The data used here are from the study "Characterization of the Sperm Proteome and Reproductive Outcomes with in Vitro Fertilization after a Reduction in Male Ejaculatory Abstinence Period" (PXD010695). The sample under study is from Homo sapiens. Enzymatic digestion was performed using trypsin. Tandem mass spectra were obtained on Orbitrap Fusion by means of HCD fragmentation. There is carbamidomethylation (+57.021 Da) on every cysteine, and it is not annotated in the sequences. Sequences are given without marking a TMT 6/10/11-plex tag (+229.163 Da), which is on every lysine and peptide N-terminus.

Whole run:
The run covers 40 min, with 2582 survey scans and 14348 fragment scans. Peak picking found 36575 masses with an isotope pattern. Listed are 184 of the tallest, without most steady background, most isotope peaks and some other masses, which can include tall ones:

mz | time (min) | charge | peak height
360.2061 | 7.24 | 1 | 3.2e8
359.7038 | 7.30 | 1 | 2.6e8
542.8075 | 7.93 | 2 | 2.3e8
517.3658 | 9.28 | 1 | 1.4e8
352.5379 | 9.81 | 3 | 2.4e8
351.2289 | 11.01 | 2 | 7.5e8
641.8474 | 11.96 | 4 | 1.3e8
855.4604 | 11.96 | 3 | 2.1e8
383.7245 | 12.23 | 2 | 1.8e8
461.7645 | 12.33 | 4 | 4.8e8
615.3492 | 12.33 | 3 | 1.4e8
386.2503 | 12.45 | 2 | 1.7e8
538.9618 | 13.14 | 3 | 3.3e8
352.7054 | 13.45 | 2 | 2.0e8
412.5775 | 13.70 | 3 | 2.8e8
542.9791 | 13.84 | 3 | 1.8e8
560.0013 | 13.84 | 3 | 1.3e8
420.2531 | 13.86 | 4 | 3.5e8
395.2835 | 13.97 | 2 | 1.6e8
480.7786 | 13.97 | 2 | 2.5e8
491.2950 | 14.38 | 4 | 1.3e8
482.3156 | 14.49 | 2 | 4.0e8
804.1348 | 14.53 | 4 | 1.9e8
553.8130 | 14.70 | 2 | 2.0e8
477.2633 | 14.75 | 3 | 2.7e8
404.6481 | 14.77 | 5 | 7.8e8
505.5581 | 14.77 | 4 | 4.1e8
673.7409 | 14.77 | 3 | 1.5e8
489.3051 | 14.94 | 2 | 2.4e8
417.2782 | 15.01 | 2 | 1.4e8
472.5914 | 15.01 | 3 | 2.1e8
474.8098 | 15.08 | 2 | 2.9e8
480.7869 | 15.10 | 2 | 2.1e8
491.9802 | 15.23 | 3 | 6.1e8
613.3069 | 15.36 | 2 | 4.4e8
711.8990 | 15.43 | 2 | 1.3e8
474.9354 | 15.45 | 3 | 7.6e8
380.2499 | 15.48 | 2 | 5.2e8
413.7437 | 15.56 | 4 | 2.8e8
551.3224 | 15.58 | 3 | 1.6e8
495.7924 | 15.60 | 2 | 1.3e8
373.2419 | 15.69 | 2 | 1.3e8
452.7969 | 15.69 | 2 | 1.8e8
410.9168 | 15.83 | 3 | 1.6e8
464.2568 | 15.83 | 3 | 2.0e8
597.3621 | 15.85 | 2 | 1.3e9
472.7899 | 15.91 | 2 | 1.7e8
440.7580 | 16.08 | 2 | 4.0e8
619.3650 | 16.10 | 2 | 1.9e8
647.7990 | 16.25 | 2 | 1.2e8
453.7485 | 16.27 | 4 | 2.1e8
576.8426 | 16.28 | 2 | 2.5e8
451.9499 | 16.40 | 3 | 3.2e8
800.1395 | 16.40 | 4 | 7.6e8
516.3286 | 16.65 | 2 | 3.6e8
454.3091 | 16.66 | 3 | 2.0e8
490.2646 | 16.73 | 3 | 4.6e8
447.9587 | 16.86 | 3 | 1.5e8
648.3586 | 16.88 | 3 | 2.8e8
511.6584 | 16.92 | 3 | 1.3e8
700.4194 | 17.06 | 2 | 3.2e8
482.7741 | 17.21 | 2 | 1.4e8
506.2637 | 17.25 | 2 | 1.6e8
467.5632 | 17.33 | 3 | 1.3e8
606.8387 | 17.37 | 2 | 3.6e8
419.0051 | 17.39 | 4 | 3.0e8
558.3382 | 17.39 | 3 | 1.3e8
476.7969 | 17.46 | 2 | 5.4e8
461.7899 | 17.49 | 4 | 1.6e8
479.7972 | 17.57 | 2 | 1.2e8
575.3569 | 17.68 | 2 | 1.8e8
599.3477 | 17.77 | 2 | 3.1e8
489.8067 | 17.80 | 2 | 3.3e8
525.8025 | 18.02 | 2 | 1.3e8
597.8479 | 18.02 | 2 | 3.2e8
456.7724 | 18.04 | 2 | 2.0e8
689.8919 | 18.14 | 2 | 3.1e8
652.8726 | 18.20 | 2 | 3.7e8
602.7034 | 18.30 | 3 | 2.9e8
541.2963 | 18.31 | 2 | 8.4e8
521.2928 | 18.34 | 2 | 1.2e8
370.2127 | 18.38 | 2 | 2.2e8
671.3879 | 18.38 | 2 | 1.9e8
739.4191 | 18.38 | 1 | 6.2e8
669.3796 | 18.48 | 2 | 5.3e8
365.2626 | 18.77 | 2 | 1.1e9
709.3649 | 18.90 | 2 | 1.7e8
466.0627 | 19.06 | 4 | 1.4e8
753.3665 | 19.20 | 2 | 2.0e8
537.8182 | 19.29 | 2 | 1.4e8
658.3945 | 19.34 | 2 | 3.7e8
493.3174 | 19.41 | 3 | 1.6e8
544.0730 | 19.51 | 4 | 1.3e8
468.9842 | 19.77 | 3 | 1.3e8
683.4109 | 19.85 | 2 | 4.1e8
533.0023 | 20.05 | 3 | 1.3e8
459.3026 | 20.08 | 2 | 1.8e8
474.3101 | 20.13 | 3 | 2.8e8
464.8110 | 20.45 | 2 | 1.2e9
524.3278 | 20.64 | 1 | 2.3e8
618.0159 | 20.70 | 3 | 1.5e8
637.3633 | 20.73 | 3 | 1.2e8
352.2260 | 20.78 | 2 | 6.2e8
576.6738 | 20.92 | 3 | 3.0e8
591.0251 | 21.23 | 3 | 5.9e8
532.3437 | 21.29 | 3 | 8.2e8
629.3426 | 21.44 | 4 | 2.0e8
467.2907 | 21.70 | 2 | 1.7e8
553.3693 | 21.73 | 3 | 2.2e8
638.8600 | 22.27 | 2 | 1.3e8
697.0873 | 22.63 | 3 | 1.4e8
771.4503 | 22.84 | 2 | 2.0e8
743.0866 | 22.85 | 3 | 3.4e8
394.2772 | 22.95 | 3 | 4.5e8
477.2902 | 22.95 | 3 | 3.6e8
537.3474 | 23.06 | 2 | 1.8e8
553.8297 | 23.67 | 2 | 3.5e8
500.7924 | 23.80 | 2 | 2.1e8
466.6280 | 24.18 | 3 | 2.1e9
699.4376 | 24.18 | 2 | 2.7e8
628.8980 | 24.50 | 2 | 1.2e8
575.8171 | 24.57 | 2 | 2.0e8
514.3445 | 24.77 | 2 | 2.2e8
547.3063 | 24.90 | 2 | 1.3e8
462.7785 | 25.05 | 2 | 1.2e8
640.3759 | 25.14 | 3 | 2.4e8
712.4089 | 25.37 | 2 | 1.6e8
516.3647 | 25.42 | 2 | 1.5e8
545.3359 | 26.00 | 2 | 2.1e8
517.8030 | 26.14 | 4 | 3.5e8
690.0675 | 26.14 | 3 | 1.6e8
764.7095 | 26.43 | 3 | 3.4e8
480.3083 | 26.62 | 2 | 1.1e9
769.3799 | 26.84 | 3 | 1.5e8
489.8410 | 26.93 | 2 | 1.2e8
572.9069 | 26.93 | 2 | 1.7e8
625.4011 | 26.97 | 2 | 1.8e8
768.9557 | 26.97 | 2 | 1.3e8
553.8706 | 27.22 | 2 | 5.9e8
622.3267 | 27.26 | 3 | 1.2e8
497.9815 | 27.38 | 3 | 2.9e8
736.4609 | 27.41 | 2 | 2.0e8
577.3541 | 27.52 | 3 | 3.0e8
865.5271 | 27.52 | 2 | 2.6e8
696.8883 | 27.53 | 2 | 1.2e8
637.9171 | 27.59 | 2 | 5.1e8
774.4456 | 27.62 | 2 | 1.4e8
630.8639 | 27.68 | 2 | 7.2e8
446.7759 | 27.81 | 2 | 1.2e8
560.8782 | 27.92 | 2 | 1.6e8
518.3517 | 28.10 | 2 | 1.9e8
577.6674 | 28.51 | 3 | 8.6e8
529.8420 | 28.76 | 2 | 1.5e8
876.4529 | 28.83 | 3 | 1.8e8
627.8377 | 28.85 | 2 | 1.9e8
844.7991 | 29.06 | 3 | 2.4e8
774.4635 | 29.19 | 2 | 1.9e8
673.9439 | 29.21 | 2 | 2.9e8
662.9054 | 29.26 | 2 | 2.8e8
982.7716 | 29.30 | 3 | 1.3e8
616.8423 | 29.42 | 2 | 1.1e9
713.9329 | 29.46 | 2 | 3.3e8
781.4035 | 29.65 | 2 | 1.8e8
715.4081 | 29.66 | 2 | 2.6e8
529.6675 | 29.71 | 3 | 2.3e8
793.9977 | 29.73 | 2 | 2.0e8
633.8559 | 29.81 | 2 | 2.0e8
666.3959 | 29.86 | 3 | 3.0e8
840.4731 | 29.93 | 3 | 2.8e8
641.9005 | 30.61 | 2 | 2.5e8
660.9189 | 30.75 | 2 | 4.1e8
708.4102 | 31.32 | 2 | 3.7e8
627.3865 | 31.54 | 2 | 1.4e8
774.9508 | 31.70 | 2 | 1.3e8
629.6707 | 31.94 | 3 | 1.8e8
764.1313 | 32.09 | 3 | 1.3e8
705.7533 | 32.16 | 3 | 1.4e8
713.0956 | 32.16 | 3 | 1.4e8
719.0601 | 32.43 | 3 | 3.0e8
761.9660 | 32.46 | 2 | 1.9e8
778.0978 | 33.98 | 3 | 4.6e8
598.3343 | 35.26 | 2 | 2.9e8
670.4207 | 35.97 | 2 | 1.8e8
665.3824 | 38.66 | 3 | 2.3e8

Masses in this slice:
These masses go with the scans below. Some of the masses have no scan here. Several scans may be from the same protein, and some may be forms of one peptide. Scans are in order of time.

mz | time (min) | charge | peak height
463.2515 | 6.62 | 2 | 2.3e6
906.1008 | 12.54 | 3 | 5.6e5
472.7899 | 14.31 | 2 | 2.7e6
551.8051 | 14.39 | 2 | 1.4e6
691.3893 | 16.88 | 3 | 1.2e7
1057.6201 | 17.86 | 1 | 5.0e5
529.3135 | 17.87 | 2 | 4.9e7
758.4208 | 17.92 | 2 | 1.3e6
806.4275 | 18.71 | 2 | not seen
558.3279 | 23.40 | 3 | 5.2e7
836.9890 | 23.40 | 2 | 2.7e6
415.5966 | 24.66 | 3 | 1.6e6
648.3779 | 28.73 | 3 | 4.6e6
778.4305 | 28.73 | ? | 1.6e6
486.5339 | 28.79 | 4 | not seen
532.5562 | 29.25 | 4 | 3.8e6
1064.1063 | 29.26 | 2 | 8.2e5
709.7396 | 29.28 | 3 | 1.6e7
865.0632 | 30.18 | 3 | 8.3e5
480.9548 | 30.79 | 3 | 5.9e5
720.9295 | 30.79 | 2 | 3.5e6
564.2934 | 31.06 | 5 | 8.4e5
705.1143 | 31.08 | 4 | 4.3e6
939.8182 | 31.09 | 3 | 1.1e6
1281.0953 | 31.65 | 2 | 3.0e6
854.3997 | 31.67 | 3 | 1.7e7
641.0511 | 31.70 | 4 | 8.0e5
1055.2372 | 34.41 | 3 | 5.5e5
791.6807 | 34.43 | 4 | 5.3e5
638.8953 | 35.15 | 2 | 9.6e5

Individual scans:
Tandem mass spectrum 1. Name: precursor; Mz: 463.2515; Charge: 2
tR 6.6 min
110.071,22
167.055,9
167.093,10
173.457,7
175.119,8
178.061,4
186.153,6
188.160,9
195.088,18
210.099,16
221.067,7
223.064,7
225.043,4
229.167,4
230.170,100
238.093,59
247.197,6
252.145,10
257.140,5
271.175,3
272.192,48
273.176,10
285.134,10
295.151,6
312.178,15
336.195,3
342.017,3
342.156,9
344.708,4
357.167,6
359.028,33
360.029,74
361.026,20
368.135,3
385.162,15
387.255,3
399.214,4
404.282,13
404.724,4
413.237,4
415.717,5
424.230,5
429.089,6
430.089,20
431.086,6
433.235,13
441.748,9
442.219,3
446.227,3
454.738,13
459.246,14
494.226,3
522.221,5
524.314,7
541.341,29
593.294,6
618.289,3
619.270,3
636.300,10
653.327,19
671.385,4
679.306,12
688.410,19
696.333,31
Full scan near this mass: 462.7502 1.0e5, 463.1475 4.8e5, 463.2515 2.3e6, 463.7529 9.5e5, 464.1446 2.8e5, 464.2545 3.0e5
Top hit: unidentified

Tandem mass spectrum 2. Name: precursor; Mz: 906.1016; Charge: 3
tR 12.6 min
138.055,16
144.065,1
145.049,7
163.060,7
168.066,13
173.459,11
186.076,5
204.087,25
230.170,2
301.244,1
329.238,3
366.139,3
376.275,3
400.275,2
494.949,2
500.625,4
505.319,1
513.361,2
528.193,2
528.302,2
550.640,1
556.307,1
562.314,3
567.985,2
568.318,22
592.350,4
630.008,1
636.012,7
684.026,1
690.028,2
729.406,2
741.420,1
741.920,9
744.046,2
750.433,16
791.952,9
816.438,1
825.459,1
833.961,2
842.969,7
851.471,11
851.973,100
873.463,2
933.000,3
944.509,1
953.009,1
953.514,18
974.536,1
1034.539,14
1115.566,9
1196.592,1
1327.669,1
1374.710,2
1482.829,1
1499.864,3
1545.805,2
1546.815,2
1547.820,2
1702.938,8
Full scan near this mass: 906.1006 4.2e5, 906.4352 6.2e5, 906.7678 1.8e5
Top hit: VALN[Glycan:HexNAc2Hex5]GSHSEK
How sure: good, 90%
Other possibilities: n/a
Source protein: Nuclear pore membrane glycoprotein 210-like (NUP210L, Q5VU65)
What each peak is: 138.055 HexNAc fragment; 144.065 HexNAc fragment; 168.066 HexNAc-2H2O; 186.076 HexNAc-H2O; 204.087 HexNAc; 230.170 cleaved tag; 301.244 a1; 329.238 b1; 366.139 HexHexNAc; 376.275 y1; 400.275 b2; 500.625 Y0^3+; 505.319 y2; 513.361 b3; 528.193 Hex2HexNAc; 568.318 Y1^3+; 592.350 y3; 636.012 Y2^3+; 690.028 Y3^3+; 729.406 y4; 744.046 Y4^3+; 750.433 Y0^2+; 816.438 y5; 851.973 Y1^2+; 873.463 y6; 953.514 Y2^2+; 1034.539 Y3^2+; 1115.566 Y4^2+; 1196.592 Y5^2+; 1499.864 Y0; 1702.938 Y1

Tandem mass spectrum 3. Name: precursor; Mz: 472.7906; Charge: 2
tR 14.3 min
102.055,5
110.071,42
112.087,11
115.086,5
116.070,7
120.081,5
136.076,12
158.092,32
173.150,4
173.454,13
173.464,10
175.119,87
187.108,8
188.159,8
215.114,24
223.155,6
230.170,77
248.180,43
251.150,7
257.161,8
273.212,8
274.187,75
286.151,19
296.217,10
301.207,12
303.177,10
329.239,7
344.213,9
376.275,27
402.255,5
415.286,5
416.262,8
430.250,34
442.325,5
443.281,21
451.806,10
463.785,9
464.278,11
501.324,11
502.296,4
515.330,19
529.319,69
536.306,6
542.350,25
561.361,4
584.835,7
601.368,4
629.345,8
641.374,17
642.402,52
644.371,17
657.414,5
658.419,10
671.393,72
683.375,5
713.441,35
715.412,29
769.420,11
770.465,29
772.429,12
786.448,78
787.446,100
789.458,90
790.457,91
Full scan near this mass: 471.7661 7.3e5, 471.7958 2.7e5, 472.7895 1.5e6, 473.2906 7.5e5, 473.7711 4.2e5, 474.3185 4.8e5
Top hit: AEVIAGR
How sure: firm, 99%
Other possibilities: n/a
Source protein: Phytanoyl-CoA hydroxylase-interacting protein-like (PHYHIPL, Q96FC7)
What each peak is: 102.055 imm. E; 112.087 imm. R-NH3; 158.092 y1-NH3; 175.119 y1; 215.114 y2-NH3; 230.170 cleaved tag; 273.212 a1; 286.151 y3-NH3; 301.207 b1; 303.177 y3; 402.255 a2; 416.262 y4; 430.250 b2; 463.785 precursor-H2O^2+; 464.278 precursor-NH3^2+; 501.324 a3; 515.330 y5; 529.319 b3; 642.402 b4; 644.371 y6; 713.441 b5; 770.465 b6

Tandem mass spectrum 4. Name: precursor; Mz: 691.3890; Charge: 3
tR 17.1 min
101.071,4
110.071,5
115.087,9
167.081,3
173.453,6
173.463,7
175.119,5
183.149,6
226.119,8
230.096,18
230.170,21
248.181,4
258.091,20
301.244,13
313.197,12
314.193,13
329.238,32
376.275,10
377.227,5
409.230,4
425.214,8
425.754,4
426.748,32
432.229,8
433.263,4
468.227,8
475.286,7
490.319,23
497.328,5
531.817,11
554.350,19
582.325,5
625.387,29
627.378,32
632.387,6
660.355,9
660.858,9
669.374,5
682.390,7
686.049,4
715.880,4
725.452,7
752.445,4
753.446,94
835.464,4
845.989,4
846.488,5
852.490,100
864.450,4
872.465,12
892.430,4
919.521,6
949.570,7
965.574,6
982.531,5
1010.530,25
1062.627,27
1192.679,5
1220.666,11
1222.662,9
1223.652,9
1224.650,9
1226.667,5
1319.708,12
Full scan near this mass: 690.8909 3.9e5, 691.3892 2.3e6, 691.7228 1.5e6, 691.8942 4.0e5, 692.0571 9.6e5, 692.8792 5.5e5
Top hit: VPAGAQPCPLPQHNK
How sure: firm, 99%
Other possibilities: n/a
Source protein: Nuclear pore membrane glycoprotein 210-like (NUP210L, Q5VU65)
What each peak is: 101.071 imm. Q; 110.071 imm. H; 226.119 QP internal; 230.096 PC-CO internal; 230.170 cleaved tag; 258.091 PC internal; 301.244 a1; 314.193 y3^2+; 329.238 b1; 376.275 y1; 425.214 PAGAQ internal; 426.748 y5^2+; 468.227 PCPL internal; 490.319 y2; 497.328 b3; 531.817 y7^2+; 554.350 b4; 625.387 b5; 627.378 y3; 660.355 y9^2+; 660.858 y9^2+ isotope; 715.880 y10-NH3^2+; 725.452 a6; 753.446 b6; 835.464 y5-NH3; 852.490 y5; 872.465 y14^2+; 965.574 y6; 982.531 a8; 1010.530 b8; 1062.627 y7; 1192.679 a10; 1220.666 b10; 1222.662 y8; 1319.708 y9

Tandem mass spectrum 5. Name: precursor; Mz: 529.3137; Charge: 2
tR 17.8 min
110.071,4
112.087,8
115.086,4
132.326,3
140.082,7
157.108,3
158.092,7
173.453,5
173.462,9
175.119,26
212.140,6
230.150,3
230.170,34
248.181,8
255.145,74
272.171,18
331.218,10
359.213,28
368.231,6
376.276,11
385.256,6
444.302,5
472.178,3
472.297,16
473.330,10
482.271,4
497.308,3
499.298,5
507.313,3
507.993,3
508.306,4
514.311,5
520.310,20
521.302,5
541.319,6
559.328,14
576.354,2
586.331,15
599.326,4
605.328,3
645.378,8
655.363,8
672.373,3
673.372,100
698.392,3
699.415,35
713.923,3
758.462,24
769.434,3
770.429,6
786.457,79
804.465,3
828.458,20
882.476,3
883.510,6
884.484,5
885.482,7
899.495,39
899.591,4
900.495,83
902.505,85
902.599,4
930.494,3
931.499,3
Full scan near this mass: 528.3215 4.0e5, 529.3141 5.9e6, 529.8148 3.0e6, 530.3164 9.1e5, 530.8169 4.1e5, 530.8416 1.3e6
Top hit: EISNLPR
How sure: firm, 99%
Other possibilities: n/a
Source protein: Nuclear pore membrane glycoprotein 210-like (NUP210L, Q5VU65)
What each peak is: 112.087 imm. R-NH3; 157.108 y1-H2O; 158.092 y1-NH3; 175.119 y1; 230.170 cleaved tag; 255.145 y2-NH3; 272.171 y2; 331.218 a1; 359.213 b1; 368.231 y3-NH3; 385.256 y3; 444.302 a2; 472.297 b2; 482.271 y4-NH3; 499.298 y4; 520.310 precursor-H2O^2+; 541.319 b3-H2O; 559.328 b3; 586.331 y5; 645.378 a4; 655.363 b4-H2O; 673.372 b4; 699.415 y6; 758.462 a5; 769.434 b5-NH3; 786.457 b5; 883.510 b6

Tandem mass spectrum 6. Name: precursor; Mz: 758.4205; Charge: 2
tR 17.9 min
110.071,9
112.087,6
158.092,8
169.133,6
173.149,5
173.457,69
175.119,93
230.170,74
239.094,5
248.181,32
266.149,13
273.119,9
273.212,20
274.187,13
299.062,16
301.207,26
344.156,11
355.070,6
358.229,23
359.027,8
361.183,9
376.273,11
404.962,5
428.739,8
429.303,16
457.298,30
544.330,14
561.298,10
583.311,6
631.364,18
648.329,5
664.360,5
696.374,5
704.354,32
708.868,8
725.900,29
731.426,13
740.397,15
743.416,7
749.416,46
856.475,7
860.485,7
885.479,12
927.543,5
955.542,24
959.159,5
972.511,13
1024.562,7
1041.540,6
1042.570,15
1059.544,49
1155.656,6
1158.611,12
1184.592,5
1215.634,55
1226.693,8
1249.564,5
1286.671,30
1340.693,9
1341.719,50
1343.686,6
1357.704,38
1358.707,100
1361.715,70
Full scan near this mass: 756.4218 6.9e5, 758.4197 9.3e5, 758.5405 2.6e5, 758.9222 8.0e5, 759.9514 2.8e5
Top hit: AGVSSQPVSLADR
How sure: firm, 99%
Other possibilities: n/a
Source protein: Endosome/lysosome-associated apoptosis and autophagy regulator 1 (ELAPOR1, Q6UXG2)
What each peak is: 112.087 imm. R-NH3; 158.092 y1-NH3; 175.119 y1; 230.170 cleaved tag; 273.119 y2-NH3; 273.212 a1; 301.207 b1; 344.156 y3-NH3; 358.229 b2; 361.183 y3; 429.303 a3; 457.298 b3; 544.330 b4; 561.298 y5; 583.311 PVSLAD internal; 631.364 b5; 740.397 y7-NH3; 749.416 precursor-H2O^2+; 856.475 b7; 885.479 y8; 927.543 a8; 955.542 b8; 972.511 y9; 1024.562 b9-H2O; 1041.540 y10-H2O; 1042.570 b9; 1059.544 y10; 1155.656 b10; 1158.611 y11; 1215.634 y12; 1226.693 b11; 1341.719 b12

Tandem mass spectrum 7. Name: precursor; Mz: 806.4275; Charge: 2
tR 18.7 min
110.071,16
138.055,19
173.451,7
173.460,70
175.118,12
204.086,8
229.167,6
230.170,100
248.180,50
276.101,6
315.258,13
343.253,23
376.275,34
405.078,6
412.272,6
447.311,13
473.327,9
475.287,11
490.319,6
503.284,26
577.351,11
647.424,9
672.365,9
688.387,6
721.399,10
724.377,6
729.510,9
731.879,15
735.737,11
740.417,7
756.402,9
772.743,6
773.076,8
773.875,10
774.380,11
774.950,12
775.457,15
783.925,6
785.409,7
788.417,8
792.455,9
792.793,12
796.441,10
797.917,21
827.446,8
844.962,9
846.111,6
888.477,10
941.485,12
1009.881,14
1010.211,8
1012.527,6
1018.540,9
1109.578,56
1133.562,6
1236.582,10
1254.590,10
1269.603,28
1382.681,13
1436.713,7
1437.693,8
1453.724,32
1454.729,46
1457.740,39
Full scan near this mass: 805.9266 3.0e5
Top hit: LCPANSYSNK
How sure: good, 90%
Other possibilities: n/a
Source protein: Endosome/lysosome-associated apoptosis and autophagy regulator 1 (ELAPOR1, Q6UXG2)
What each peak is: 230.170 cleaved tag; 315.258 a1; 343.253 b1; 376.275 y1; 475.287 a2; 490.319 y2; 503.284 b2; 577.351 y3; 740.417 y4; 785.409 b5; 797.917 precursor-NH3^2+; 827.446 y5; 941.485 y6; 1012.527 y7; 1109.578 y8; 1236.582 b9; 1269.603 y9

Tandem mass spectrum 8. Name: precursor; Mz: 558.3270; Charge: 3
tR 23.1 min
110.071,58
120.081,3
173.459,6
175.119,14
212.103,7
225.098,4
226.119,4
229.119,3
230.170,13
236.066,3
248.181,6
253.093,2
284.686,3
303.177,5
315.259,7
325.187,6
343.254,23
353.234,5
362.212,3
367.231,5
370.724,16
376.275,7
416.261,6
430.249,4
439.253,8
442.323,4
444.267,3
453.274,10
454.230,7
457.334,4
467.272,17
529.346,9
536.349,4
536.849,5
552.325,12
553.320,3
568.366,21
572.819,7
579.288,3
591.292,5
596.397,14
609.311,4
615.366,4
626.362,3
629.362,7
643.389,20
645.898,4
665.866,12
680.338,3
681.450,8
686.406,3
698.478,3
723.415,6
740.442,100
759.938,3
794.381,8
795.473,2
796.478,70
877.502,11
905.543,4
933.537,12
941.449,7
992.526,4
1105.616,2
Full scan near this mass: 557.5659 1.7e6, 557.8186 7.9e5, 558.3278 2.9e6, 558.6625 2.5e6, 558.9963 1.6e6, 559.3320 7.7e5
Top hit: LPQLDHPNLIQR
How sure: firm, 99%
Other possibilities: n/a
Source protein: Ciliary microtubule inner protein 2A (CIMIP2A, Q6J272)
What each peak is: 110.071 imm. H; 175.119 y1; 212.103 PN internal; 225.098 DH-CO internal; 226.119 PQ internal; 229.119 LD internal; 230.170 cleaved tag; 253.093 DH internal; 303.177 y2; 315.259 a1; 325.187 PNL internal; 343.254 b1; 362.212 y6-NH3^2+; 370.724 y6^2+; 416.261 y3; 439.253 y7^2+; 454.230 PQLD internal; 467.272 b6^2+; 529.346 y4; 552.325 precursor-H2O^3+; 568.366 b3; 572.819 b8^2+; 591.292 PQLDH internal; 626.362 y5-NH3; 629.362 b9^2+; 643.389 y5; 665.866 y11^2+; 681.450 b4; 723.415 y6-NH3; 740.442 y6; 796.478 b5; 877.502 y7; 905.543 a6; 933.537 b6; 992.526 y8; 1105.616 y9

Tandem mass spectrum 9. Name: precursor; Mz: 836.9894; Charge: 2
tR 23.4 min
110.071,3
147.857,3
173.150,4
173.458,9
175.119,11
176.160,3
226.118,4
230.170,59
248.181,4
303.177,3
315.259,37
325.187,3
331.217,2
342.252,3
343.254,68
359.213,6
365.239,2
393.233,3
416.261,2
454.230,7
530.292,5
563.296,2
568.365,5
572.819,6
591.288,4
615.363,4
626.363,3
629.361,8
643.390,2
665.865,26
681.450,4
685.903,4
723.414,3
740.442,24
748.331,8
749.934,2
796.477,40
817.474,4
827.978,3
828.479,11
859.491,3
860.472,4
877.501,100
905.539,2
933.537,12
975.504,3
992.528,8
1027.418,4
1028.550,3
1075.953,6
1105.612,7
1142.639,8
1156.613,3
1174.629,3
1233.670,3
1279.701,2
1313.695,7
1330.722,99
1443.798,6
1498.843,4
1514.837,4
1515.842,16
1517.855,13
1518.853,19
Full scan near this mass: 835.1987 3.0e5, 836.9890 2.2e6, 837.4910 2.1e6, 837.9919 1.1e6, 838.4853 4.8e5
The same neutral mass as scan 8, at another charge and at about the same time. Shared peaks include that scan's y2, y3, y5, y6, y7, y8, y9 and y11^2+.
Top hit: LPQLDHPNLIQR
How sure: firm, 99%
Other possibilities: n/a
Source protein: Ciliary microtubule inner protein 2A (CIMIP2A, Q6J272)
What each peak is: 110.071 imm. H; 175.119 y1; 226.118 PQ internal; 230.170 cleaved tag; 303.177 y2; 315.259 a1; 325.187 PNL internal; 343.254 b1; 416.261 y3; 454.230 PQLD internal; 568.365 b3; 572.819 b8^2+; 591.288 PQLDH internal; 626.363 y5-NH3; 629.361 b9^2+; 643.390 y5; 665.865 y11^2+; 681.450 b4; 685.903 b10^2+; 723.414 y6-NH3; 740.442 y6; 749.934 b11^2+; 796.477 b5; 827.978 precursor-H2O^2+; 828.479 precursor-NH3^2+; 860.472 y7-NH3; 877.501 y7; 905.539 a6; 933.537 b6; 975.504 y8-NH3; 992.528 y8; 1105.612 y9; 1233.670 y10; 1313.695 y11-NH3; 1330.722 y11

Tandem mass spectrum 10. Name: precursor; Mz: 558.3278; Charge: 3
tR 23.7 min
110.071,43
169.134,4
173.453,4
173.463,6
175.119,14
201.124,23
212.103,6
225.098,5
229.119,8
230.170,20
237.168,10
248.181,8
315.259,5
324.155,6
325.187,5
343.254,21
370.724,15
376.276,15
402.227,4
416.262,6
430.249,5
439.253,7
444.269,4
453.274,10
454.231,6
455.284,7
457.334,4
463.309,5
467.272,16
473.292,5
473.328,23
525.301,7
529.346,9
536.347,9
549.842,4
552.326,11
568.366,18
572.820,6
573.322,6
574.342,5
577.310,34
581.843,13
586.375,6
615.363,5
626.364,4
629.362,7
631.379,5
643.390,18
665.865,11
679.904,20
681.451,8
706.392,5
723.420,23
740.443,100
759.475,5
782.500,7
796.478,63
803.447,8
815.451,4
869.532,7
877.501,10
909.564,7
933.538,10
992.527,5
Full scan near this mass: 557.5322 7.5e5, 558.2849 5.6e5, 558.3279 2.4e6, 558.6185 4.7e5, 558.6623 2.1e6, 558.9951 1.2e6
The same precursor as scan 8. The peaks in common include that scan's y4, y5, y6, y6^2+, y7, y7^2+, y8 and y11^2+.
Top hit: LPQLDHPNLIQR
How sure: firm, 99%
Other possibilities: n/a
Source protein: Ciliary microtubule inner protein 2A (CIMIP2A, Q6J272)
What each peak is: 110.071 imm. H; 175.119 y1; 201.124 LD-CO internal; 212.103 PN internal; 229.119 LD internal; 230.170 cleaved tag; 315.259 a1; 325.187 PNL internal; 343.254 b1; 370.724 y6^2+; 416.262 y3; 439.253 y7^2+; 454.231 PQLD internal; 467.272 b6^2+; 529.346 y4; 552.326 precursor-H2O^3+; 568.366 b3; 572.820 b8^2+; 573.322 b8^2+ isotope; 626.364 y5-NH3; 629.362 b9^2+; 643.390 y5; 665.865 y11^2+; 681.451 b4; 723.420 y6-NH3; 740.443 y6; 796.478 b5; 877.501 y7; 933.538 b6; 992.527 y8

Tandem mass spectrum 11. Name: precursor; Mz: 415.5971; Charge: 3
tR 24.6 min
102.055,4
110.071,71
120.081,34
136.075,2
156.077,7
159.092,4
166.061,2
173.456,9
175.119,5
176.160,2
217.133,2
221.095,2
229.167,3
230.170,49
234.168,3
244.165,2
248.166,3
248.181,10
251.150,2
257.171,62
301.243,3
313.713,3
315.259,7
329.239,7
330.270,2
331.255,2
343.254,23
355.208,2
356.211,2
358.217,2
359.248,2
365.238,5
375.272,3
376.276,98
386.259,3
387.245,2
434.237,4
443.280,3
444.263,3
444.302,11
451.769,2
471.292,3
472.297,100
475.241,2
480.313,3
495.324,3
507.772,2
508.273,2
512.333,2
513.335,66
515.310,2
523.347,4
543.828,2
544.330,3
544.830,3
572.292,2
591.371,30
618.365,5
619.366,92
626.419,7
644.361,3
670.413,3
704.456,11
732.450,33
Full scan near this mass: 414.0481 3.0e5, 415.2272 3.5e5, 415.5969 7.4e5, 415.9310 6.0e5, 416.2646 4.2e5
Top hit: none found

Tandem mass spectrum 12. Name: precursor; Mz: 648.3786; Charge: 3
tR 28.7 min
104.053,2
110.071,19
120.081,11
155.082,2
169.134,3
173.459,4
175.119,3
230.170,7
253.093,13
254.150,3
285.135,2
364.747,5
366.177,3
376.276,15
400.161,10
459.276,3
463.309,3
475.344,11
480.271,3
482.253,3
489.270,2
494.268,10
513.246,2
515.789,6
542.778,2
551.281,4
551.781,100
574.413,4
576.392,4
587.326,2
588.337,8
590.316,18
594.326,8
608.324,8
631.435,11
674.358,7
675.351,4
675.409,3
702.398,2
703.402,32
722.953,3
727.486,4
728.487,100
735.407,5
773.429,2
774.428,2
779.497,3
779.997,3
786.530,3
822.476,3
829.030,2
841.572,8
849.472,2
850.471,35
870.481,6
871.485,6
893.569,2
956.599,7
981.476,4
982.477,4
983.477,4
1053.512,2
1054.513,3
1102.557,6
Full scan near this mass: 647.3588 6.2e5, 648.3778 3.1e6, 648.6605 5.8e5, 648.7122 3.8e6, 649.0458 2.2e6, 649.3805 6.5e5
Top hit: GTAMIFHDIPGVVK
How sure: firm, 99%
Other possibilities: n/a
Source protein: Nuclear pore membrane glycoprotein 210-like (NUP210L, Q5VU65)
What each peak is: 104.053 imm. M; 110.071 imm. H; 120.081 imm. F; 155.082 PG internal; 230.170 cleaved tag; 253.093 HD internal; 254.150 PGV internal; 285.135 FH internal; 364.747 y5^2+; 366.177 HDI internal; 376.276 y1; 400.161 FHD internal; 459.276 b3; 475.344 y2; 494.268 b7^2+; 513.246 IFHD internal; 542.778 b8-H2O^2+; 551.781 b8^2+; 574.413 y3; 590.316 b4; 608.324 b9^2+; 631.435 y4; 675.409 a5; 703.402 b5; 728.487 y5; 822.476 a6; 841.572 y6; 850.471 b6; 956.599 y7; 1102.557 b8

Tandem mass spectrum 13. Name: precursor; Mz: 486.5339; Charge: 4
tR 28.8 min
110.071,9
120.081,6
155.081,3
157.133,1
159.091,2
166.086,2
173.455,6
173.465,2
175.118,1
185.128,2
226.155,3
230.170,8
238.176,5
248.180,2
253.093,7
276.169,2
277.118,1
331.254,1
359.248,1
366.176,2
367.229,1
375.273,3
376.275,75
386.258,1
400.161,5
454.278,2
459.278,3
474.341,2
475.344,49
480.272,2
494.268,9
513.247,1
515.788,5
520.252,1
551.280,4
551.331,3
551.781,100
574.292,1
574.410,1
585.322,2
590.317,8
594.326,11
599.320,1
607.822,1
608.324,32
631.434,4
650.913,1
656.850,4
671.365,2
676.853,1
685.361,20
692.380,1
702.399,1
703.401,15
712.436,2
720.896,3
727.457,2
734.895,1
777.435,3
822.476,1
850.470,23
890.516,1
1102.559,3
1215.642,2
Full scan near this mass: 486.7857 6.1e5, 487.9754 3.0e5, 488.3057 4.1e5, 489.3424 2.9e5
The same neutral mass as scan 12, at another charge and at about the same time. The peaks in common include scan 12's b7^2+, b8, b8^2+, b9^2+, y1, y2, y3 and y4.
Top hit: GTAMIFHDIPGVVK
How sure: firm, 99%
Other possibilities: n/a
Source protein: Nuclear pore membrane glycoprotein 210-like (NUP210L, Q5VU65)
What each peak is: 110.071 imm. H; 120.081 imm. F; 155.081 PG internal; 230.170 cleaved tag; 238.176 y2^2+; 253.093 HD internal; 359.248 y1-NH3; 366.176 HDI internal; 376.275 y1; 400.161 FHD internal; 459.278 b3; 475.344 y2; 494.268 b7^2+; 513.247 IFHD internal; 551.781 b8^2+; 574.410 y3; 590.317 b4; 599.320 b9-H2O^2+; 608.324 b9^2+; 631.434 y4; 656.850 b10^2+; 685.361 b11^2+; 703.401 b5; 734.895 b12^2+; 822.476 a6; 850.470 b6; 1102.559 b8; 1215.642 b9

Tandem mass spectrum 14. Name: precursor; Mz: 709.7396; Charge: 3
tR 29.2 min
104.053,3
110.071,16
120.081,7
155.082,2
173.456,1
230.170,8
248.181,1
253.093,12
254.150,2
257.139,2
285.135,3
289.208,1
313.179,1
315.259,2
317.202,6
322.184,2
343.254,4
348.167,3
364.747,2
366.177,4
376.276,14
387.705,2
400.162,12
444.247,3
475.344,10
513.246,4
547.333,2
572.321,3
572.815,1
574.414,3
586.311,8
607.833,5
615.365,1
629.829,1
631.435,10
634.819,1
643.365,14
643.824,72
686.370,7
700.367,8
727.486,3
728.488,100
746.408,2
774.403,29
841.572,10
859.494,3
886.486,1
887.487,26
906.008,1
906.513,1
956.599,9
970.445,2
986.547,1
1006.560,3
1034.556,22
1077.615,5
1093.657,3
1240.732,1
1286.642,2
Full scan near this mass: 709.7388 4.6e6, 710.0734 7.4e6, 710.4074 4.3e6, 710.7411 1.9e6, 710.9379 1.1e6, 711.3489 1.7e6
Compared with scan 12, the neutral mass is about 184.08 Da heavier. Recurring here: scan 12's y1, y2, y3, y4, y5, y5^2+, y6 and y7. Shifted by that mass, divided by the ion's charge: scan 12's b3 to 643.365 (b5 here), b4 to 774.403 (b6 here), b5 to 887.487 (b7 here), b6 to 1034.556 (b8 here), b7^2+ to 586.311 (b9^2+ here).
Top hit: SPGTAMIFHDIPGVVK
How sure: firm, 99%
Other possibilities: n/a
Source protein: Nuclear pore membrane glycoprotein 210-like (NUP210L, Q5VU65)
What each peak is: 104.053 imm. M; 110.071 imm. H; 120.081 imm. F; 155.082 PG internal; 230.170 cleaved tag; 253.093 HD internal; 254.150 PGV internal; 257.139 FH-CO internal; 285.135 FH internal; 289.208 a1; 317.202 b1; 364.747 y5^2+; 366.177 HDI internal; 376.276 y1; 400.162 FHD internal; 475.344 y2; 513.246 IFHD internal; 547.333 y8^2+; 572.321 b4; 574.414 y3; 586.311 b9^2+; 615.365 a5; 631.435 y4; 634.819 b10-H2O^2+; 643.365 b5; 643.824 b10^2+; 700.367 b11^2+; 728.488 y5; 746.408 a6; 774.403 b6; 841.572 y6; 859.494 a7; 887.487 b7; 906.008 y15^2+; 906.513 y15^2+ isotope; 956.599 y7; 1006.560 a8; 1034.556 b8; 1093.657 y8; 1240.732 y9; 1286.642 b10

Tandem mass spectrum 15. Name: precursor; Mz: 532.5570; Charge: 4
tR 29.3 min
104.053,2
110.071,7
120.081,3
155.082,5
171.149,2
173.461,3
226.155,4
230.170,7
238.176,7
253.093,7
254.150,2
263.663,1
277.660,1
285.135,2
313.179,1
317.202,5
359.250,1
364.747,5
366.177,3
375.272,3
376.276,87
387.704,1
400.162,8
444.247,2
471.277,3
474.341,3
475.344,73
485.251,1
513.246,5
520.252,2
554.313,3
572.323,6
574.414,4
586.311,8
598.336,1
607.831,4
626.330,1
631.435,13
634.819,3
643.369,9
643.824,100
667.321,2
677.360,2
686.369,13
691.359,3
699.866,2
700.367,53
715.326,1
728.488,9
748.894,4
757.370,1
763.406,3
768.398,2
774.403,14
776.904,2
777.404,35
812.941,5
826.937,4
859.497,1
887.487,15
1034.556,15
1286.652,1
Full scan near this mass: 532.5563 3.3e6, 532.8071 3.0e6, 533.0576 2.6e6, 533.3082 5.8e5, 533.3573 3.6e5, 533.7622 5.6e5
Same neutral mass as scan 14, in a different charge state and at about the same time. The peaks in common include that scan's b10^2+, b11^2+, y1, y2, y3, y4, y5 and y5^2+.
Top hit: SPGTAMIFHDIPGVVK
How sure: firm, 99%
Other possibilities: n/a
Source protein: Nuclear pore membrane glycoprotein 210-like (NUP210L, Q5VU65)
What each peak is: 104.053 imm. M; 110.071 imm. H; 120.081 imm. F; 155.082 PG internal; 230.170 cleaved tag; 238.176 y2^2+; 253.093 HD internal; 254.150 PGV internal; 285.135 FH internal; 317.202 b1; 359.250 y1-NH3; 364.747 y5^2+; 366.177 HDI internal; 376.276 y1; 400.162 FHD internal; 471.277 b3; 475.344 y2; 513.246 IFHD internal; 554.313 b4-H2O; 572.323 b4; 574.414 y3; 586.311 b9^2+; 631.435 y4; 634.819 b10-H2O^2+; 643.824 b10^2+; 691.359 b11-H2O^2+; 700.367 b11^2+; 728.488 y5; 748.894 b12^2+; 768.398 b13-H2O^2+; 774.403 b6; 777.404 b13^2+; 826.937 b14^2+; 859.497 a7; 887.487 b7; 1034.556 b8; 1286.652 b10

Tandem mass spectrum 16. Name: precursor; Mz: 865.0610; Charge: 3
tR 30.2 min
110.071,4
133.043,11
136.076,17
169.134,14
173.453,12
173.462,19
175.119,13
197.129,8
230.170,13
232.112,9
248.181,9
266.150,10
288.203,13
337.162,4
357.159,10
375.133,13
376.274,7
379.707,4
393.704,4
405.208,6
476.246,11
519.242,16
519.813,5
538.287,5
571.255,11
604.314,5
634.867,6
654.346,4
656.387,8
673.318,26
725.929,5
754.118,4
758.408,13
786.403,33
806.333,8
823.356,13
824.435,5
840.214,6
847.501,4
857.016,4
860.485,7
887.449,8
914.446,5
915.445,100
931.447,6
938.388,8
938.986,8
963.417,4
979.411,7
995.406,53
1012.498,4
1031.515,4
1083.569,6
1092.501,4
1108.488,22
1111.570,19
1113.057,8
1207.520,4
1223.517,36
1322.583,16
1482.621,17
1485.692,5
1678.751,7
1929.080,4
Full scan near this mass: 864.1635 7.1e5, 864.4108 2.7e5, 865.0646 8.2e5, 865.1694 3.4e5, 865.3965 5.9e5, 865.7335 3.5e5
Top hit: ECPGIEPVCVDLGDW[Dioxidation]EATER
How sure: good, 90%
Other possibilities: n/a
Source protein: L-xylulose reductase (DCXR, Q7Z4W1)
What each peak is: 133.043 imm. C(cam); 169.134 PV-CO internal; 175.119 y1; 197.129 PV internal; 230.170 cleaved tag; 357.159 PVC internal; 375.133 CVD internal; 405.208 y3; 476.246 y4; 519.242 b2; 571.255 PVCVD internal; 673.318 b4; 758.408 a5; 786.403 b5; 806.333 y6-NH3; 823.356 y6; 887.449 a6; 915.445 b6; 938.388 y7; 995.406 y8; 1012.498 b7; 1083.569 a8; 1108.488 y9; 1111.570 b8; 1223.517 y10; 1322.583 y11; 1482.621 y12; 1485.692 b11; 1678.751 y14

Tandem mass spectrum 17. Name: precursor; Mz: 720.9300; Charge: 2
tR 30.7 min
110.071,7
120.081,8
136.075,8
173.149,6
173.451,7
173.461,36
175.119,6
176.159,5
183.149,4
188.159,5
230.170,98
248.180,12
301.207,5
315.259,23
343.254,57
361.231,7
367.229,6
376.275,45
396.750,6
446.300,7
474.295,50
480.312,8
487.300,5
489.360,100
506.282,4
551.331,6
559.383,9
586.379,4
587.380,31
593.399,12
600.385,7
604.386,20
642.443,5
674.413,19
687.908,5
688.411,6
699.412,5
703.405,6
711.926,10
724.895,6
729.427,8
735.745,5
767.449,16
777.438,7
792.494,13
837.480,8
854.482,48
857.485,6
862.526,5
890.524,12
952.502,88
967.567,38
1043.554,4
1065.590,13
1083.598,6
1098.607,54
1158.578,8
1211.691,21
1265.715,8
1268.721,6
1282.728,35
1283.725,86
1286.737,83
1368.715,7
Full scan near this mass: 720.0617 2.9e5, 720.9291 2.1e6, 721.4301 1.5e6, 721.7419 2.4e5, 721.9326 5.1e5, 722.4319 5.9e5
Top hit: LMLSYDLK
How sure: firm, 99%
Other possibilities: n/a
Source protein: Nuclear pore membrane glycoprotein 210-like (NUP210L, Q5VU65)
What each peak is: 136.075 imm. Y; 230.170 cleaved tag; 315.259 a1; 343.254 b1; 376.275 y1; 446.300 a2; 474.295 b2; 489.360 y2; 559.383 a3; 586.379 y3-H2O; 587.380 b3; 604.386 y3; 674.413 b4; 711.926 precursor-H2O^2+; 767.449 y4; 837.480 b5; 854.482 y5; 952.502 b6; 967.567 y6; 1065.590 b7; 1098.607 y7

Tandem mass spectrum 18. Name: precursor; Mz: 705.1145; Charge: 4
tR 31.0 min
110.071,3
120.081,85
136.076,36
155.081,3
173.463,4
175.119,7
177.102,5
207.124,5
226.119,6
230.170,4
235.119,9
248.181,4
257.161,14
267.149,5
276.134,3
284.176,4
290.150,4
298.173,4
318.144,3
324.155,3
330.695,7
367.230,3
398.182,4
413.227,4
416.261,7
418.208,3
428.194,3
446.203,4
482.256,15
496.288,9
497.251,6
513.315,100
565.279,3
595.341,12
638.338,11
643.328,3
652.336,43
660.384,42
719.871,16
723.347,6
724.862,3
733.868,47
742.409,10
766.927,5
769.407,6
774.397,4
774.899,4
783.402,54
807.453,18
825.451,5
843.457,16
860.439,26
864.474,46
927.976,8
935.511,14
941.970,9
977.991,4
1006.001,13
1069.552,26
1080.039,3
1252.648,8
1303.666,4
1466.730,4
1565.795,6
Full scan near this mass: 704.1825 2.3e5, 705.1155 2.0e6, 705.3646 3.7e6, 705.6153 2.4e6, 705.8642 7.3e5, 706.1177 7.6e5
Top hit: HDLFTPEPHYVPGYAGFFPQLR
How sure: firm, 99%
Other possibilities: n/a
Source protein: Ciliary microtubule inner protein 2A (CIMIP2A, Q6J272)
What each peak is: 110.071 imm. H; 120.081 imm. F; 136.076 imm. Y; 155.081 PG internal; 175.119 y1; 207.124 PH-CO internal; 226.119 PQ internal; 230.170 cleaved tag; 235.119 PH internal; 257.161 y4^2+; 276.134 AGF internal; 298.173 b3^2+; 318.144 PGY internal; 324.155 PEP internal; 330.695 y5^2+; 367.230 b1; 398.182 PHY internal; 413.227 b5-H2O^2+; 416.261 y3; 446.203 PGYAG internal; 482.256 b2; 496.288 y4-NH3; 497.251 PHYV internal; 513.315 y4; 595.341 b3; 643.328 b9-H2O^2+; 652.336 b9^2+; 660.384 y5; 723.347 PEPHYV internal; 724.862 b10-H2O^2+; 733.868 b10^2+; 742.409 b4; 774.397 b11-H2O^2+; 774.899 b11-H2O^2+ isotope; 783.402 b11^2+; 807.453 y6; 825.451 b5-H2O; 843.457 b5; 860.439 b13^2+; 864.474 y7; 935.511 y8; 941.970 b14^2+; 1006.001 b16^2+; 1069.552 b7; 1252.648 y11; 1303.666 b9; 1466.730 b10; 1565.795 b11

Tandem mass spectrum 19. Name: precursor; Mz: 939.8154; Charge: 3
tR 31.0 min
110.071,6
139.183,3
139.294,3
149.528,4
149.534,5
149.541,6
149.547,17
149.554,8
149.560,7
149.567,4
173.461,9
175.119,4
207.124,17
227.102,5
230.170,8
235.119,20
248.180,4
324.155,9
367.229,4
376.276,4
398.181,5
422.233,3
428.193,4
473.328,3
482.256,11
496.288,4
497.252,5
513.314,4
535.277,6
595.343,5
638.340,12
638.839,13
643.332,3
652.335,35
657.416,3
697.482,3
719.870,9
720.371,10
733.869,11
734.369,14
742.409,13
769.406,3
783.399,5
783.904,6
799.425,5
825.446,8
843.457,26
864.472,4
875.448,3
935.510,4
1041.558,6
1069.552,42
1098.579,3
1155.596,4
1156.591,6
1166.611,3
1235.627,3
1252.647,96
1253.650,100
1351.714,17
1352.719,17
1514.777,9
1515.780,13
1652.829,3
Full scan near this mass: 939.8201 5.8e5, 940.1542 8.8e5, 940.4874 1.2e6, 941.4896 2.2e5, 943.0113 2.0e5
The same neutral mass as scan 18, at another charge and at about the same time. The peaks in common include that scan's b9^2+, b10^2+, b11^2+, y1, y4, y7, y8 and y11.
Top hit: HDLFTPEPHYVPGYAGFFPQLR
How sure: firm, 99%
Other possibilities: n/a
Source protein: Ciliary microtubule inner protein 2A (CIMIP2A, Q6J272)
What each peak is: 110.071 imm. H; 175.119 y1; 207.124 PH-CO internal; 227.102 PE internal; 230.170 cleaved tag; 235.119 PH internal; 324.155 PEP internal; 367.229 b1; 398.181 PHY internal; 422.233 b5^2+; 482.256 b2; 496.288 y4-NH3; 497.252 PHYV internal; 513.314 y4; 535.277 b7^2+; 595.343 b3; 643.332 b9-H2O^2+; 652.335 b9^2+; 733.869 b10^2+; 734.369 b10^2+ isotope; 742.409 b4; 783.399 b11^2+; 783.904 b11^2+ isotope; 825.446 b5-H2O; 843.457 b5; 864.472 y7; 935.510 y8; 1041.558 a7; 1069.552 b7; 1098.579 y9; 1155.596 y10; 1166.611 b8; 1235.627 y11-NH3; 1252.647 y11; 1253.650 y11 isotope; 1351.714 y12; 1352.719 y12 isotope; 1514.777 y13; 1515.780 y13 isotope

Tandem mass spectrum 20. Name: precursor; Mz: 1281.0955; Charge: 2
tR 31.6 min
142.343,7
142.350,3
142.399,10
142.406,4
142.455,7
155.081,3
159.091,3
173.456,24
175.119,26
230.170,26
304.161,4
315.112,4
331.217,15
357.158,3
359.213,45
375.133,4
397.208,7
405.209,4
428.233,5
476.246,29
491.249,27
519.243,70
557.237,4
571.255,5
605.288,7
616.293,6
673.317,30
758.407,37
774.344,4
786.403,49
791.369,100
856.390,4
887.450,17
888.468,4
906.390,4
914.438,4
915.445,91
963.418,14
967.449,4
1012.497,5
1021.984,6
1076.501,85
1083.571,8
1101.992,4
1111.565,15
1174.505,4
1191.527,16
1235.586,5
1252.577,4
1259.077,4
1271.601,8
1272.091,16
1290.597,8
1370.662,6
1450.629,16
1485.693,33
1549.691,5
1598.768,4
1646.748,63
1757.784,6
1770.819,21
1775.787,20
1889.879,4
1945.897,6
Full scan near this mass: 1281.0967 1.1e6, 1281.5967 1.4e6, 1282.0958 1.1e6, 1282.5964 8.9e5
Compared with scan 16, this peptide measures about 31.98 Da lighter. The peaks in common include scan 16's b5, b6, b7, b8, b11, y1, y3 and y4. Shifted by that mass: scan 16's y6 to 791.369, y7 to 906.390, y8 to 963.418, y9 to 1076.501, y10 to 1191.527.
Top hit: ECPGIEPVCVDLGDWEATER
How sure: firm, 99%
Other possibilities: n/a
Source protein: L-xylulose reductase (DCXR, Q7Z4W1)
What each peak is: 155.081 PG internal; 159.091 imm. W; 175.119 y1; 230.170 cleaved tag; 304.161 y2; 315.112 CPG internal; 331.217 a1; 357.158 PVC internal; 359.213 b1; 375.133 CVD internal; 397.208 PGIE internal; 405.209 y3; 476.246 y4; 491.249 a2; 519.243 b2; 571.255 PVCVD internal; 605.288 y5; 616.293 b3; 673.317 b4; 758.407 a5; 774.344 y6-NH3; 786.403 b5; 791.369 y6; 887.450 a6; 906.390 y7; 915.445 b6; 963.418 y8; 1012.497 b7; 1021.984 y18^2+; 1076.501 y9; 1083.571 a8; 1101.992 y19^2+; 1111.565 b8; 1174.505 y10-NH3; 1191.527 y10; 1271.601 b9; 1272.091 precursor-H2O^2+; 1290.597 y11; 1370.662 b10; 1450.629 y12; 1485.693 b11; 1549.691 y13; 1598.768 b12; 1646.748 y14; 1757.784 y15-H2O; 1770.819 b14; 1775.787 y15; 1945.897 y17

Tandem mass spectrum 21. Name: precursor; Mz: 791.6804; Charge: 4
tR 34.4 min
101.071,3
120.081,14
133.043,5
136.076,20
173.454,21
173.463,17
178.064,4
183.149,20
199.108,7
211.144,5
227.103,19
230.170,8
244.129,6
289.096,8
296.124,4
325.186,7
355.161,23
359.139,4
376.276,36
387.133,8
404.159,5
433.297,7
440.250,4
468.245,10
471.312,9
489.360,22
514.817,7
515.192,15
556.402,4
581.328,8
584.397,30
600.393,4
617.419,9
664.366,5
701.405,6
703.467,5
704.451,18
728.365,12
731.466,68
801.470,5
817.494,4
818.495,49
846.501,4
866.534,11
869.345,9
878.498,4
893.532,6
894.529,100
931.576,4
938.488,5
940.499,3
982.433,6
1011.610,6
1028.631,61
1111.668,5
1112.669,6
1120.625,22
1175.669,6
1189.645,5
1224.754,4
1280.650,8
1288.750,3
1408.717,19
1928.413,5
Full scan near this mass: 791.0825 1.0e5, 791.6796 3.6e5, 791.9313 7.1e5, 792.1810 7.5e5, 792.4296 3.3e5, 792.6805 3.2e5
Top hit: LQLFYPECQPEQILM[Oxidation]PINSQLK
How sure: firm, 99%
Other possibilities: n/a
Source protein: Nuclear pore membrane glycoprotein 210-like (NUP210L, Q5VU65)
What each peak is: 101.071 imm. Q; 120.081 imm. F; 133.043 imm. C(cam); 136.076 imm. Y; 183.149 PI-CO internal; 199.108 PE-CO internal; 211.144 PI internal; 227.103 PE internal; 230.170 cleaved tag; 289.096 CQ internal; 325.186 PIN internal; 355.161 QPE internal; 376.276 y1; 387.133 PEC internal; 468.245 PEQI internal; 471.312 b2; 489.360 y2; 514.817 y7^2+; 515.192 PECQ internal; 556.402 a3; 581.328 PEQIL internal; 584.397 b3; 600.393 y3-NH3; 617.419 y3; 703.467 a4; 704.451 y4; 728.365 PEQILM[Oxidation] internal; 731.466 b4; 801.470 y5-NH3; 818.495 y5; 846.501 y13-CH4SO^2+; 866.534 a5; 878.498 y13^2+; 894.529 b5; 931.576 y6; 1011.610 y7-NH3; 1028.631 y7; 1111.668 y8-CH4SO; 1112.669 y8-CH4SO isotope; 1120.625 b7; 1175.669 y8; 1224.754 y9-CH4SO; 1280.650 b8; 1288.750 y9; 1408.717 b9

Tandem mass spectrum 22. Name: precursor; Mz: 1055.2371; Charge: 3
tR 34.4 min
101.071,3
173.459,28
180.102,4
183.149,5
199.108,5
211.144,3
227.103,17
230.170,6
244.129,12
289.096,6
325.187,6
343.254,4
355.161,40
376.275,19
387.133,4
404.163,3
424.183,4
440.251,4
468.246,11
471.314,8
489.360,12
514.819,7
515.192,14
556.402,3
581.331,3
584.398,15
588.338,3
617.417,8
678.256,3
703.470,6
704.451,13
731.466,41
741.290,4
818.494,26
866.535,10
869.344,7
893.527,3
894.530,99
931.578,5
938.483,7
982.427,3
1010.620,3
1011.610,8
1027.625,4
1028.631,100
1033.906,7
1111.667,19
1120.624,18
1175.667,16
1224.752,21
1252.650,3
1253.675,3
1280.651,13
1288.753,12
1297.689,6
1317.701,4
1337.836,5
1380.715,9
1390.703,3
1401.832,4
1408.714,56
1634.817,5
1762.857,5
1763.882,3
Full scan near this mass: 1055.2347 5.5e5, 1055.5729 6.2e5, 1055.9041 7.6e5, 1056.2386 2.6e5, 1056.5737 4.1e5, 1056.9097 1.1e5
The same neutral mass as scan 21, at another charge and at about the same time. Recurring here: scan 21's y3, y4, y5, y6, y7, y7^2+, y8 and y9.
Top hit: LQLFYPECQPEQILM[Oxidation]PINSQLK
How sure: firm, 99%
Other possibilities: n/a
Source protein: Nuclear pore membrane glycoprotein 210-like (NUP210L, Q5VU65)
What each peak is: 101.071 imm. Q; 183.149 PI-CO internal; 199.108 PE-CO internal; 211.144 PI internal; 227.103 PE internal; 230.170 cleaved tag; 289.096 CQ internal; 325.187 PIN internal; 343.254 b1; 355.161 QPE internal; 376.275 y1; 387.133 PEC internal; 468.246 PEQI internal; 471.314 b2; 489.360 y2; 514.819 y7^2+; 515.192 PECQ internal; 556.402 a3; 581.331 PEQIL internal; 584.398 b3; 588.338 y8^2+; 617.417 y3; 703.470 a4; 704.451 y4; 731.466 b4; 741.290 PECQPE internal; 818.494 y5; 866.535 a5; 894.530 b5; 931.578 y6; 1010.620 y7-H2O; 1011.610 y7-NH3; 1028.631 y7; 1033.906 precursor-CH4SO^3+; 1111.667 y8-CH4SO; 1120.624 b7; 1175.667 y8; 1224.752 y9-CH4SO; 1280.651 b8; 1288.753 y9; 1337.836 y10-CH4SO; 1380.715 a9; 1390.703 b9-H2O; 1401.832 y10; 1408.714 b9; 1634.817 b11; 1762.857 b12

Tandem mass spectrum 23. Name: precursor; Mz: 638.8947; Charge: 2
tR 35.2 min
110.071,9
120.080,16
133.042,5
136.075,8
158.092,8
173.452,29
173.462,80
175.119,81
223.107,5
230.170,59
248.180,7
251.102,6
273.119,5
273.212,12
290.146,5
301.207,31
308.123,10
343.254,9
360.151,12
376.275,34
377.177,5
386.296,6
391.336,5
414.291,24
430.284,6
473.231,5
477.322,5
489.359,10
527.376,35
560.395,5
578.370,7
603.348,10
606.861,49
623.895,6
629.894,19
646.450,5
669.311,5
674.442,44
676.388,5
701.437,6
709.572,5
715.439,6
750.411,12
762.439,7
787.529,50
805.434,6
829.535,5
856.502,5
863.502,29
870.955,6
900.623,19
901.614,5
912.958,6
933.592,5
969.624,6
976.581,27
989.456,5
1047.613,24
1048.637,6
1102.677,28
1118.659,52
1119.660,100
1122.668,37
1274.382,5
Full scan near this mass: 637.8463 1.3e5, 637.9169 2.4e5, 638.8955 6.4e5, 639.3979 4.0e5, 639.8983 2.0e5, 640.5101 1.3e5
Top hit: AILFLLSDR
How sure: firm, 99%
Other possibilities: n/a
Source protein: L-xylulose reductase (DCXR, Q7Z4W1)
What each peak is: 120.080 imm. F; 158.092 y1-NH3; 175.119 y1; 230.170 cleaved tag; 273.119 y2-NH3; 273.212 a1; 290.146 y2; 301.207 b1; 360.151 y3-NH3; 377.177 y3; 386.296 a2; 414.291 b2; 473.231 y4-NH3; 527.376 b3; 603.348 y5; 629.894 precursor-H2O^2+; 646.450 a4; 674.442 b4; 750.411 y6; 787.529 b5; 863.502 y7; 900.623 b6; 969.624 b7-H2O; 976.581 y8; 1102.677 b8

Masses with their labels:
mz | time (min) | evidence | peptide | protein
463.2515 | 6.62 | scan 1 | not assigned | -
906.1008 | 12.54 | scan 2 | VALN[Glycan:HexNAc2Hex5]GSHSEK | NUP210L
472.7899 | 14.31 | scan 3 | AEVIAGR | PHYHIPL
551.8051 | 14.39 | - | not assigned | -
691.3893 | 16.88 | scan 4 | VPAGAQPCPLPQHNK | NUP210L
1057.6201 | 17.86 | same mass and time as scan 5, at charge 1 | EISNLPR | NUP210L
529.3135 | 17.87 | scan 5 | EISNLPR | NUP210L
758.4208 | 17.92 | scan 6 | AGVSSQPVSLADR | ELAPOR1
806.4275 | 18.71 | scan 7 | LCPANSYSNK | ELAPOR1
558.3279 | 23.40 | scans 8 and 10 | LPQLDHPNLIQR | CIMIP2A
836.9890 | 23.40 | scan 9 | LPQLDHPNLIQR | CIMIP2A
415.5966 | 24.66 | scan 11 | not assigned | -
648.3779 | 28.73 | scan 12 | GTAMIFHDIPGVVK | NUP210L
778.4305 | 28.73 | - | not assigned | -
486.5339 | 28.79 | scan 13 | GTAMIFHDIPGVVK | NUP210L
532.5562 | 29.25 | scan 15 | SPGTAMIFHDIPGVVK | NUP210L
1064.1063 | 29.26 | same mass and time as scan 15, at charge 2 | SPGTAMIFHDIPGVVK | NUP210L
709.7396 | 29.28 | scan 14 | SPGTAMIFHDIPGVVK | NUP210L
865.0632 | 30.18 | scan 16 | ECPGIEPVCVDLGDW[Dioxidation]EATER | DCXR
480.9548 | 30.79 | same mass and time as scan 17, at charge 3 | LMLSYDLK | NUP210L
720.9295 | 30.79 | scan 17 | LMLSYDLK | NUP210L
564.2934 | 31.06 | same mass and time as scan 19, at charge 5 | HDLFTPEPHYVPGYAGFFPQLR | CIMIP2A
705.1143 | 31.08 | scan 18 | HDLFTPEPHYVPGYAGFFPQLR | CIMIP2A
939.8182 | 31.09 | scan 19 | HDLFTPEPHYVPGYAGFFPQLR | CIMIP2A
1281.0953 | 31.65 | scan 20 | ECPGIEPVCVDLGDWEATER | DCXR
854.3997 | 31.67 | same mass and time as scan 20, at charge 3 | ECPGIEPVCVDLGDWEATER | DCXR
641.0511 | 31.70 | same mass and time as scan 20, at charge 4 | ECPGIEPVCVDLGDWEATER | DCXR
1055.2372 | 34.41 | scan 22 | LQLFYPECQPEQILM[Oxidation]PINSQLK | NUP210L
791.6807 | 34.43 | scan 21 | LQLFYPECQPEQILM[Oxidation]PINSQLK | NUP210L
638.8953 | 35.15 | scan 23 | AILFLLSDR | DCXR

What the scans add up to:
- Scans 2, 4, 5, 12, 13, 14, 15, 17, 21 and 22: 7 peptides of Nuclear pore membrane glycoprotein 210-like (NUP210L, Q5VU65). These scans cover residues 301-310, 771-785, 882-888, 1290-1311, 1532-1547 and 1560-1567 of its 1888 residues.
- Scans 6 and 7: 2 peptides of Endosome/lysosome-associated apoptosis and autophagy regulator 1 (ELAPOR1, Q6UXG2). These scans cover residues 294-303 and 753-765 of its 1013 residues.
- Scans 8, 9, 10, 18 and 19: 2 peptides of Ciliary microtubule inner protein 2A (CIMIP2A, Q6J272). These scans cover residues 7-28 and 202-213 of its 317 residues.
- Scans 16, 20 and 23: 2 peptides of L-xylulose reductase (DCXR, Q7Z4W1). These scans cover residues 50-69 and 218-226 of its 244 residues.